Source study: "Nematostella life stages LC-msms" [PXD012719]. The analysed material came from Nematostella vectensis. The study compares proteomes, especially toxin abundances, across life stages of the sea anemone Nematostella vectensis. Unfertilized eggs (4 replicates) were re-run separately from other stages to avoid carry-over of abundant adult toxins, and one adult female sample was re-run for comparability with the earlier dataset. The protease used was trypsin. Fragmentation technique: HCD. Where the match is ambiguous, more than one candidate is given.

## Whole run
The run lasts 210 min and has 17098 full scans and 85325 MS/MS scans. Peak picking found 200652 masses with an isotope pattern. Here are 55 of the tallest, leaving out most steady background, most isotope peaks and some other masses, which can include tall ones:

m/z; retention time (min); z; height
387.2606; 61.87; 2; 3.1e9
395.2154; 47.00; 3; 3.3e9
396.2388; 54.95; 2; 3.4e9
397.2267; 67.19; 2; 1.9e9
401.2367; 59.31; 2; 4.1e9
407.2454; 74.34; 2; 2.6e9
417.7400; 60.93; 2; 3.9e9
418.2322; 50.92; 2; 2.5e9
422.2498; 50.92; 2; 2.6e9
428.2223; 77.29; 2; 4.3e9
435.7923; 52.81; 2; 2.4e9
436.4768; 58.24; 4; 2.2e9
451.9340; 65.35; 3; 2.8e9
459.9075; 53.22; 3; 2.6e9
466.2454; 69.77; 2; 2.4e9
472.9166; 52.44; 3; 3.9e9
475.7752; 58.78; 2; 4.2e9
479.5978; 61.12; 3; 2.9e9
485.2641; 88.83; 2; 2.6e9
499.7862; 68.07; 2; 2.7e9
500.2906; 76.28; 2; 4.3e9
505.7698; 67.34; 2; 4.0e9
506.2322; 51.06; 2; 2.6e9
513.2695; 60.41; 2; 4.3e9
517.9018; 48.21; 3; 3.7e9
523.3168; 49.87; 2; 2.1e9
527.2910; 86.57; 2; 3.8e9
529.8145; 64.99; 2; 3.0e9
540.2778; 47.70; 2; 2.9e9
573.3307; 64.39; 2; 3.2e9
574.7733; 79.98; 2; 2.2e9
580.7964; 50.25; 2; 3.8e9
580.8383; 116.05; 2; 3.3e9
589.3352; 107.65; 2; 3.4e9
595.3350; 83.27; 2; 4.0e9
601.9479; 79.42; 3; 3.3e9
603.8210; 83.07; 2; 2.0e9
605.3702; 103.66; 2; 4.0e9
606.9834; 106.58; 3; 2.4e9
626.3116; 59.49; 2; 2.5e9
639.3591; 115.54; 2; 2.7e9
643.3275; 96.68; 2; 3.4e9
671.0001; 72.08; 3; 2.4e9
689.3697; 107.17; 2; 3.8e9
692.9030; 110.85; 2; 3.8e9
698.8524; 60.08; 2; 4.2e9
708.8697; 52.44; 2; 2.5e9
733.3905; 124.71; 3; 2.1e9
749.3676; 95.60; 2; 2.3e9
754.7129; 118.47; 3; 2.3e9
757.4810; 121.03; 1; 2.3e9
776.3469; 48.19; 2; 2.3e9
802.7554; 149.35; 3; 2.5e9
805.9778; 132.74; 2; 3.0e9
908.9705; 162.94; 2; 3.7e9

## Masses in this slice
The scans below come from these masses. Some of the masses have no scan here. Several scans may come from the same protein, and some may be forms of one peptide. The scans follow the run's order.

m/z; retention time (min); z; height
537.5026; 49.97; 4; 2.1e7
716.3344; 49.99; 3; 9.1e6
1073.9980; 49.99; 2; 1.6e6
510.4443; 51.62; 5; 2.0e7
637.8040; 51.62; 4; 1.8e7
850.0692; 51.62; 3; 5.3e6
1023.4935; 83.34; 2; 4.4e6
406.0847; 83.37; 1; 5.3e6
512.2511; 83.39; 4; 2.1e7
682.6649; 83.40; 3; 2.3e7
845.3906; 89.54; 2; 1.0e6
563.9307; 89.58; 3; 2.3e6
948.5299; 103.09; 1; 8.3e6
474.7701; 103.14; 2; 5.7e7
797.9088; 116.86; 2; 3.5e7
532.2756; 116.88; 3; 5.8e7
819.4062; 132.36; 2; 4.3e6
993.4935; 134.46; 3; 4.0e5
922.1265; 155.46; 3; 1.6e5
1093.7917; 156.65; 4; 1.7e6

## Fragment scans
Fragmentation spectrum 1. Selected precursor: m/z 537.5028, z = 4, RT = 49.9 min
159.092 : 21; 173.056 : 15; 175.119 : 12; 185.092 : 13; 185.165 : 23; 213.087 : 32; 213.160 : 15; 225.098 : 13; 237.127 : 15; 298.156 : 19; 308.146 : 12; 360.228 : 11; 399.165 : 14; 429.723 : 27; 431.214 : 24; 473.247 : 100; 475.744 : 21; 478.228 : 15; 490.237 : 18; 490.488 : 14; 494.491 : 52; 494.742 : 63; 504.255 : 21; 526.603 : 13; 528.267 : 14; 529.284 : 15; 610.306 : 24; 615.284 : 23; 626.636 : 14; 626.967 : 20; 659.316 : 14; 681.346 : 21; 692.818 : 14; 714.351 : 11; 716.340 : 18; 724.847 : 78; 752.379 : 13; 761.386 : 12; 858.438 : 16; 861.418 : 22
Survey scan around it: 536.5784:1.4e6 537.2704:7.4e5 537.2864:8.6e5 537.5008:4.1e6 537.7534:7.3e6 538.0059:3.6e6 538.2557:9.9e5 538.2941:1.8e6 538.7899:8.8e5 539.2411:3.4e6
Match: GDPDWKPTENGPTAAHPNSR
Confidence: high
Annotation: imm(W) = 159.09, b2 = 173.06, y1 = 175.12, internal-DP-CO = 185.09, internal-DP = 213.09, y4^2+ = 237.13, internal-PDW = 399.17, y4 = 473.25, y9^2+ = 475.74, y18^4+ = 494.49, y18^4+ isotope = 494.74, y10^2+ = 504.26, y5 = 610.31, y17^3+ = 626.64, y17^3+ isotope = 626.97, y6 = 681.35, y14-NH3^2+ = 716.34, y14^2+ = 724.85, y7 = 752.38

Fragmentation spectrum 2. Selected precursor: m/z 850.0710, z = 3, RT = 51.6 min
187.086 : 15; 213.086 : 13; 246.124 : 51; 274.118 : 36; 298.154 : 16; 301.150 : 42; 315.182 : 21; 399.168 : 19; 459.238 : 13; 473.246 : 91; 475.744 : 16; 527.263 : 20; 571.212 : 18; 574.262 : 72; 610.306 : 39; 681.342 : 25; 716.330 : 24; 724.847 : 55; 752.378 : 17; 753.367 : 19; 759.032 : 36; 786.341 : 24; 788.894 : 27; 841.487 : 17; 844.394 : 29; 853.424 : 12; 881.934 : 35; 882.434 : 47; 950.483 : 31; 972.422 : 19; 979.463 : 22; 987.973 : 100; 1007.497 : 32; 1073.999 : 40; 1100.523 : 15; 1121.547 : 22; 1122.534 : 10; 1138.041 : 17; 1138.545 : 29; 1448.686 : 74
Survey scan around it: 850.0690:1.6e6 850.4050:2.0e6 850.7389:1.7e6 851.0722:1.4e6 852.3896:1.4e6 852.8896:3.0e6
Relative to scan 1, this peptide measures about 401.21 Da heavier. Shared peaks include that scan's y4, y5, y6, y7, y9^2+ and y14^2+. Moved by the same mass: scan 1's b2 to 574.26 (b5 here).
Match: SWKGDPDWKPTENGPTAAHPNSR
Confidence: high
Annotation: internal-DP = 213.09, a2 = 246.12, b2 = 274.12, internal-KGD = 301.15, internal-WK = 315.18, internal-PDW = 399.17, b4 = 459.24, y4 = 473.25, y9^2+ = 475.74, internal-PDWK = 527.26, b5 = 574.26, y5 = 610.31, y6 = 681.34, y14-NH3^2+ = 716.33, y14^2+ = 724.85, y7 = 752.38, y21^3+ = 759.03, b7 = 786.34, y15^2+ = 788.89, precursor-NH3^3+ = 844.39, y8 = 853.42, y16^2+ = 881.93, y16^2+ isotope = 882.43, y9 = 950.48, b8 = 972.42, y18-NH3^2+ = 979.46, y18^2+ = 987.97, y10 = 1007.50, y20^2+ = 1074.00, b9 = 1100.52, y11 = 1121.55, y21^2+ = 1138.04, y21^2+ isotope = 1138.55, y14 = 1448.69

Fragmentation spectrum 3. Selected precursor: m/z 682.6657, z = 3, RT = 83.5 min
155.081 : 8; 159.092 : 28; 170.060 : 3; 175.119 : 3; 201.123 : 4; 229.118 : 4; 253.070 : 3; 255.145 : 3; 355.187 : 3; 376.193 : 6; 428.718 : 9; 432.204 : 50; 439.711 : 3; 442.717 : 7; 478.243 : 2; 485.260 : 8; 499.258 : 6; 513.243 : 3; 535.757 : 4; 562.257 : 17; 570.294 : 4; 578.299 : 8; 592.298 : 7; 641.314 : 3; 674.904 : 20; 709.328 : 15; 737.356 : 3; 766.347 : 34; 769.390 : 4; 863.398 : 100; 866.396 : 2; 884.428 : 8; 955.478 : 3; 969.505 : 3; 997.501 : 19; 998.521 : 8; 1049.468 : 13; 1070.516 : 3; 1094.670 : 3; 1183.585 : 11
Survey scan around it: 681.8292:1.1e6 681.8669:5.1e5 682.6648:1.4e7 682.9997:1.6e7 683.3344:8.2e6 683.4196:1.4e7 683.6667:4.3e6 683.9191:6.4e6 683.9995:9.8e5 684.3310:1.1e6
Match: LDKNEHFLWPGFGENSR
Confidence: high
Annotation: internal-PG = 155.08, imm(W) = 159.09, y1 = 175.12, a2 = 201.12, b2 = 229.12, y3 = 376.19, y8^2+ = 432.20, b7^2+ = 442.72, b8^2+ = 499.26, y5 = 562.26, b9^2+ = 592.30, y6 = 709.33, b6 = 737.36, y7 = 766.35, y8 = 863.40, b7 = 884.43, b8 = 997.50, y9 = 1049.47, b9 = 1183.59

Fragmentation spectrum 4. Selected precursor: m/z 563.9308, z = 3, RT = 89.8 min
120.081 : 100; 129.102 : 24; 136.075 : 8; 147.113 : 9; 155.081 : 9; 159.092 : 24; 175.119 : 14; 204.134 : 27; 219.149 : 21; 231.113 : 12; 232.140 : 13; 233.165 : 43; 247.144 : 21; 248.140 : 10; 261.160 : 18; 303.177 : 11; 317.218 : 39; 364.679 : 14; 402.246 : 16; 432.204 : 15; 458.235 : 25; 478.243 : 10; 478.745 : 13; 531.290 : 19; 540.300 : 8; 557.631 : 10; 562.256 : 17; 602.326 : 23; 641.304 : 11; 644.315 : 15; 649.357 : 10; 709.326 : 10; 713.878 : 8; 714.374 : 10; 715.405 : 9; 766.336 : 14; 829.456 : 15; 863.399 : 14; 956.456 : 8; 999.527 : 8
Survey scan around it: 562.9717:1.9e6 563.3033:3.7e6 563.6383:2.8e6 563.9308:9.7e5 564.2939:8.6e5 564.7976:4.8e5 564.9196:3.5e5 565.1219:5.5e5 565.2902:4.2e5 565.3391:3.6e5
Relative to scan 3, this peptide measures about 356.20 Da lighter. Shared peaks include scan 3's y1, y5, y6, y8 and y8^2+. Shifted by that mass: scan 3's b8 to 641.30 (b5 here).
Match: NEHFLWPGFGENSR
Confidence: fairly high
Annotation: imm(F) = 120.08, imm(W) = 159.09, y1 = 175.12, y8^2+ = 432.20, y5 = 562.26, b5 = 641.30, y6 = 709.33, y8 = 863.40

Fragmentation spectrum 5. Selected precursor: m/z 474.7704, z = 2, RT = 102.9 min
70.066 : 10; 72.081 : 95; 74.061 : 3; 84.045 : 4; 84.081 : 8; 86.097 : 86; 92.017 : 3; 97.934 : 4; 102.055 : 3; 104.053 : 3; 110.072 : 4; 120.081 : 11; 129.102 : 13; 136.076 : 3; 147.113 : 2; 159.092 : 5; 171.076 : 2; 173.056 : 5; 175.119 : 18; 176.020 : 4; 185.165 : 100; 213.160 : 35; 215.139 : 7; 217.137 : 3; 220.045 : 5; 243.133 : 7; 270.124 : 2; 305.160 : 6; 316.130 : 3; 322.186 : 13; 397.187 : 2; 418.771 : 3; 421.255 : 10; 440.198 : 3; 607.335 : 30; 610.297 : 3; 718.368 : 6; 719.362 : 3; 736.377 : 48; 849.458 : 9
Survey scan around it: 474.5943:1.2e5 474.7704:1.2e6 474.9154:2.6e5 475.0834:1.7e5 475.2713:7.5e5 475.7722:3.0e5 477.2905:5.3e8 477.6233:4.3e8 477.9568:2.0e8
Match: VLEWVFR
Confidence: high
Annotation: imm(V) = 72.08, imm(E-H2O) = 84.05, imm(L/I) = 86.10, imm(E) = 102.06, imm(F) = 120.08, imm(W) = 159.09, y1 = 175.12, a2 = 185.17, b2 = 213.16, internal-LE-CO = 215.14, internal-LE = 243.13, y2-NH3 = 305.16, internal-EW = 316.13, y2 = 322.19, y3 = 421.26, y4 = 607.34, y5-H2O = 718.37, y5 = 736.38, y6 = 849.46

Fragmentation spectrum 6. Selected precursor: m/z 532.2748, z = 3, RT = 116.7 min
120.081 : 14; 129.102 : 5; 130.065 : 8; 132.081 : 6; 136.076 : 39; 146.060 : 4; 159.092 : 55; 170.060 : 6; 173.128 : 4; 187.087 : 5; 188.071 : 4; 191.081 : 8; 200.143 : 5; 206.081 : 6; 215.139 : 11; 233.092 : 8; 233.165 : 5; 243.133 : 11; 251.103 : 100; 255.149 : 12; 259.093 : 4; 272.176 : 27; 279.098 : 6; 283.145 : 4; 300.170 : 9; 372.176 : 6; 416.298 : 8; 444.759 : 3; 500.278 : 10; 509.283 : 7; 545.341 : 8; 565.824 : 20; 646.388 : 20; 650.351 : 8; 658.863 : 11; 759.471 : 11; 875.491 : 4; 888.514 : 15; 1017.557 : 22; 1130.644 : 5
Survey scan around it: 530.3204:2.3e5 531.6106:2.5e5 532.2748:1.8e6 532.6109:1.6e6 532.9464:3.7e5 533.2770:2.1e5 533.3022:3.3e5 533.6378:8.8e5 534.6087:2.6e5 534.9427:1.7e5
Match: DYWLEELTELRK
Confidence: high
Annotation: y1-H2O = 129.10, imm(Y) = 136.08, imm(W) = 159.09, internal-LT = 215.14, internal-LE = 243.13, a2 = 251.10, internal-EE = 259.09, internal-WL-CO = 272.18, b2 = 279.10, internal-WL = 300.17, internal-LEE = 372.18, y3 = 416.30, y7^2+ = 444.76, y8-H2O^2+ = 500.28, y8^2+ = 509.28, y4 = 545.34, y9^2+ = 565.82, y5 = 646.39, y10-NH3^2+ = 650.35, y10^2+ = 658.86, y6 = 759.47, y7 = 888.51, y8 = 1017.56, y9 = 1130.64

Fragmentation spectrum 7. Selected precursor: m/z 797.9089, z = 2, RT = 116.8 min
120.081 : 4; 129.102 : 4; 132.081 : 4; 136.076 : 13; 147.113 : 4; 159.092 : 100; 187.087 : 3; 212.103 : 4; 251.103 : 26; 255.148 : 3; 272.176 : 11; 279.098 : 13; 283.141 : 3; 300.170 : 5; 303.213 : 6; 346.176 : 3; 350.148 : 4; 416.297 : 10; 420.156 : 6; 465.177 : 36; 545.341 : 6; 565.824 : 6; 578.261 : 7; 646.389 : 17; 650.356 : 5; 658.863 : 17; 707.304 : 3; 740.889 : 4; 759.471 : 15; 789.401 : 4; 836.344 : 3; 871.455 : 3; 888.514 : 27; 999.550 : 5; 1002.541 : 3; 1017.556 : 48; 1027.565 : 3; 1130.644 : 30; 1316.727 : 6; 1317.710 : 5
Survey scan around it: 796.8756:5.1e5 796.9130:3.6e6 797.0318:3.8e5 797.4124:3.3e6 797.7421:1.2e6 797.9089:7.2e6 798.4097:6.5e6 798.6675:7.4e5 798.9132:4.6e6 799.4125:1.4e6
Same neutral mass as scan 6, at another charge and at about the same time. Recurring here: that scan's y4, y5, y6, y7, y8, y9, y9^2+ and y10^2+.
Match: DYWLEELTELRK
Confidence: high
Annotation: y1-H2O = 129.10, imm(Y) = 136.08, y1 = 147.11, imm(W) = 159.09, a2 = 251.10, internal-WL-CO = 272.18, b2 = 279.10, internal-WL = 300.17, y2 = 303.21, internal-YW = 350.15, y3 = 416.30, b3 = 465.18, y4 = 545.34, y9^2+ = 565.82, b4 = 578.26, y5 = 646.39, y10-NH3^2+ = 650.36, y10^2+ = 658.86, b5 = 707.30, y6 = 759.47, precursor-NH3^2+ = 789.40, b6 = 836.34, y7 = 888.51, y8-H2O = 999.55, y8 = 1017.56, y9 = 1130.64, y10 = 1316.73

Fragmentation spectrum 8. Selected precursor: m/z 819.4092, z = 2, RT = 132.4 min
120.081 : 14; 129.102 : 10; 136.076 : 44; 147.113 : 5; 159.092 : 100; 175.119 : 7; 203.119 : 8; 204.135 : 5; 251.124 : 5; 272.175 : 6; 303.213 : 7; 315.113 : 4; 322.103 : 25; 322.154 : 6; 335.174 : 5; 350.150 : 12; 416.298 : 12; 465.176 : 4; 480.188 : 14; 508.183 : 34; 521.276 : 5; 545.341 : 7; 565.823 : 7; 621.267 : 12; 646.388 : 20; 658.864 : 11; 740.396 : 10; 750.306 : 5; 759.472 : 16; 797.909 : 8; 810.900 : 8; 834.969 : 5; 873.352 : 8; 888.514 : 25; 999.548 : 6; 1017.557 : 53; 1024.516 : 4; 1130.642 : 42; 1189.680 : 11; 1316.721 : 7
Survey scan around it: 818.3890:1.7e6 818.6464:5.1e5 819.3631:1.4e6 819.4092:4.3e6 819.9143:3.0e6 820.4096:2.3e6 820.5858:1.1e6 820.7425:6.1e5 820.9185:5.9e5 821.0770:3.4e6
Against scan 7, the neutral mass is about 43.00 Da heavier. Recurring here: scan 7's y5, y6, y7, y8, y9, y9^2+, y10 and y10^2+. Moved by the same mass: scan 7's b2 to 322.10, b3 to 508.18, b4 to 621.27, b5 to 750.31.
Match: [Carbamyl]-DYWLEELTELRK
Confidence: fairly high
Annotation: y1-H2O = 129.10, imm(Y) = 136.08, y1 = 147.11, imm(W) = 159.09, y2 = 303.21, b2 = 322.10, internal-YW-CO = 322.15, internal-YW = 350.15, y3 = 416.30, a3 = 480.19, b3 = 508.18, y4 = 545.34, y9^2+ = 565.82, b4 = 621.27, y5 = 646.39, y10^2+ = 658.86, y11^2+ = 740.40, b5 = 750.31, y6 = 759.47, precursor-NH3^2+ = 810.90, y7 = 888.51, y8-H2O = 999.55, y8 = 1017.56, y9 = 1130.64, y10 = 1316.72

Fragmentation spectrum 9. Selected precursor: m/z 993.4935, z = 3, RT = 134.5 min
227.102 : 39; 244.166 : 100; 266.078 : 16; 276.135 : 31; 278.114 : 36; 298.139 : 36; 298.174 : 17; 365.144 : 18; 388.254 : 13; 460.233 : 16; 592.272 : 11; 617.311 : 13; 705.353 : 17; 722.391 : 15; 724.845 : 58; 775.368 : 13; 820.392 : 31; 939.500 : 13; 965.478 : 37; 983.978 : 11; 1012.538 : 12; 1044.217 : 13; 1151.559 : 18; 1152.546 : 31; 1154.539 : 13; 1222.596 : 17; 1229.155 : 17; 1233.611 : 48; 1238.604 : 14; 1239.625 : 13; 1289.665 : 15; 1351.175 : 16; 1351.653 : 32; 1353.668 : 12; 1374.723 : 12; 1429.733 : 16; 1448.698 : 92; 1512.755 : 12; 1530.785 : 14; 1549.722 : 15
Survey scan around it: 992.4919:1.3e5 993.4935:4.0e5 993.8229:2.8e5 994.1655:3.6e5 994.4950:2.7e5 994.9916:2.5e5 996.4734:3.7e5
Match: [Carbamidomethyl]-YGSLNLDGLKDPVTPEAWNEMFSIPK
Confidence: low
Annotation: internal-PE = 227.10, y2 = 244.17, b2 = 278.11, internal-PEA = 298.14, internal-PVT = 298.17, b3 = 365.14, b5 = 592.27, b11^2+ = 617.31, b6 = 705.35, y6 = 722.39, y12^2+ = 724.85, y13^2+ = 775.37, b7 = 820.39, y8 = 965.48, y9 = 1151.56, y10 = 1222.60, b11 = 1233.61, y24^2+ = 1351.18, y11 = 1351.65, b13 = 1429.73, y12 = 1448.70, b14-H2O = 1512.76, b14 = 1530.79, y13 = 1549.72

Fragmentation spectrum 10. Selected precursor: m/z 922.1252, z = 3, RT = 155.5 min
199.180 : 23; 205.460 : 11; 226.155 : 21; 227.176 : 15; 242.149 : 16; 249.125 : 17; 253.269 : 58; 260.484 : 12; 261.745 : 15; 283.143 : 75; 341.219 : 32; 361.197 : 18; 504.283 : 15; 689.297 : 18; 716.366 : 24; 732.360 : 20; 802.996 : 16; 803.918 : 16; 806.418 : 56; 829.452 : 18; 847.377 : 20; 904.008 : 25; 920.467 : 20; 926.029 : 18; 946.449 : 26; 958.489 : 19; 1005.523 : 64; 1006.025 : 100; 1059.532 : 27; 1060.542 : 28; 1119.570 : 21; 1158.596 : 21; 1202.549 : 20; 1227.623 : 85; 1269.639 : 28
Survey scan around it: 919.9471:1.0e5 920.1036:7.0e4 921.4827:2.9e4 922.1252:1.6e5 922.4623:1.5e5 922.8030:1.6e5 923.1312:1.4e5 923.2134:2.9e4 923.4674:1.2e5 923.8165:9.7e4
Match: YFTDEVGIDLPKAIEDELNALENR
Confidence: fairly high
Annotation: a2 = 283.14, y6 = 716.37, y14^2+ = 806.42, y7 = 829.45, y16^2+ = 920.47, y8 = 958.49, y18^2+ = 1005.52, y18^2+ isotope = 1006.03, y20^2+ = 1119.57, y10 = 1202.55, y22^2+ = 1227.62

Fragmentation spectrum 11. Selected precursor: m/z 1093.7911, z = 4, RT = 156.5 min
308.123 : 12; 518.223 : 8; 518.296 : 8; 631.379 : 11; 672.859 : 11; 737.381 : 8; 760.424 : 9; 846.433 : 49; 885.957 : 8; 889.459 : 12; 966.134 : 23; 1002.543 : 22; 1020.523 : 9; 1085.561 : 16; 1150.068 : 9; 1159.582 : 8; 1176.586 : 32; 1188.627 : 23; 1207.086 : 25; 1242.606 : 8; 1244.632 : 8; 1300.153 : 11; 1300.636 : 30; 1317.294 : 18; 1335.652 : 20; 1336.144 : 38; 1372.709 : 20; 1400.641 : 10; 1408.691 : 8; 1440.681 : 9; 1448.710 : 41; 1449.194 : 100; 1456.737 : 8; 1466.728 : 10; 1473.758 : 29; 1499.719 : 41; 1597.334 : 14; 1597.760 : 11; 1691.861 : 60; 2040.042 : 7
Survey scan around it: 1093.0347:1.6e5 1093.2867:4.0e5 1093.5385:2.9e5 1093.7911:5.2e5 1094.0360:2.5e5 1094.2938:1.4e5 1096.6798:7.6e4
Match: YGSLNLDGLKDPVTPEAWN[Deamidated]EMFSIPKDYWLEELTELR with an M+2 precursor
Confidence: low
Competing matches: YGSLNLDGLKDPVTPEAWNEMFSIPKDYWLEELTELR with an M+3 precursor (very low)
The extra dalton could be deamidation or an isotope peak.
Annotation (top candidate): b3 = 308.12, b5-NH3 = 518.22, y4 = 518.30, y5 = 631.38, b14^2+ = 737.38, y6 = 760.42, y13^2+ = 846.43, b17^2+ = 885.96, y7 = 889.46, y8 = 1002.54, y17^2+ = 1085.56, y18^2+ = 1150.07, b11-NH3 = 1159.58, b11 = 1176.59, y9 = 1188.63, y20^2+ = 1300.64, y33^3+ = 1317.29, y21^2+ = 1336.14, b13 = 1372.71, y22^2+ = 1400.64, y23-NH3^2+ = 1440.68, y11-H2O = 1448.71, y23^2+ = 1449.19, b14-NH3 = 1456.74, y11 = 1466.73, b14 = 1473.76, y24^2+ = 1499.72, y26^2+ = 1597.76, y13 = 1691.86

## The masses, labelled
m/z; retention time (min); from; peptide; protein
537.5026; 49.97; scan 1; GDPDWKPTENGPTAAHPNSR; phosphoenolpyruvate carboxykinase (GTP) (A7S416)
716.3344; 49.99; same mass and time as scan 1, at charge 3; GDPDWKPTENGPTAAHPNSR; phosphoenolpyruvate carboxykinase (GTP) (A7S416)
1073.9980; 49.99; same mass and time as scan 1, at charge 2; GDPDWKPTENGPTAAHPNSR; phosphoenolpyruvate carboxykinase (GTP) (A7S416)
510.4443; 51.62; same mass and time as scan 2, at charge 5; SWKGDPDWKPTENGPTAAHPNSR; phosphoenolpyruvate carboxykinase (GTP) (A7S416)
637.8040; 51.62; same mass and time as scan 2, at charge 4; SWKGDPDWKPTENGPTAAHPNSR; phosphoenolpyruvate carboxykinase (GTP) (A7S416)
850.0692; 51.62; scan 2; SWKGDPDWKPTENGPTAAHPNSR; phosphoenolpyruvate carboxykinase (GTP) (A7S416)
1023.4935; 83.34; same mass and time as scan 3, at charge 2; LDKNEHFLWPGFGENSR; phosphoenolpyruvate carboxykinase (GTP) (A7S416)
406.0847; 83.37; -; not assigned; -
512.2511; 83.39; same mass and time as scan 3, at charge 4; LDKNEHFLWPGFGENSR; phosphoenolpyruvate carboxykinase (GTP) (A7S416)
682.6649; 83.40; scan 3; LDKNEHFLWPGFGENSR; phosphoenolpyruvate carboxykinase (GTP) (A7S416)
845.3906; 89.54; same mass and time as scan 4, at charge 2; NEHFLWPGFGENSR; phosphoenolpyruvate carboxykinase (GTP) (A7S416)
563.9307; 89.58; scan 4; NEHFLWPGFGENSR; phosphoenolpyruvate carboxykinase (GTP) (A7S416)
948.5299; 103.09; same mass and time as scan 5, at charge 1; VLEWVFR; phosphoenolpyruvate carboxykinase (GTP) (A7S416)
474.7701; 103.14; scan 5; VLEWVFR; phosphoenolpyruvate carboxykinase (GTP) (A7S416)
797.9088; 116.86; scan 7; DYWLEELTELRK; phosphoenolpyruvate carboxykinase (GTP) (A7S416)
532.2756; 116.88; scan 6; DYWLEELTELRK; phosphoenolpyruvate carboxykinase (GTP) (A7S416)
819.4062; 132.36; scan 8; [Carbamyl]-DYWLEELTELRK; phosphoenolpyruvate carboxykinase (GTP) (A7S416)
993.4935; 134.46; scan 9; [Carbamidomethyl]-YGSLNLDGLKDPVTPEAWNEMFSIPK (uncertain); phosphoenolpyruvate carboxykinase (GTP) (A7S416), if the peptide is right
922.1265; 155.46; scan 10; YFTDEVGIDLPKAIEDELNALENR; phosphoenolpyruvate carboxykinase (GTP) (A7S416)
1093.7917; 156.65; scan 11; YGSLNLDGLKDPVTPEAWN[Deamidated]EMFSIPKDYWLEELTELR with an M+2 precursor (uncertain); phosphoenolpyruvate carboxykinase (GTP) (A7S416)

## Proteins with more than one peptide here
- Scans 1, 2, 3, 4, 5, 6, 7, 8, 10 and 11: 8 peptides of phosphoenolpyruvate carboxykinase (GTP) (NEMVEDRAFT_v1g166166, A7S416). These scans cover residues 375-397, 511-534 and 553-614 of its 619 residues. Scan 9 may belong here too.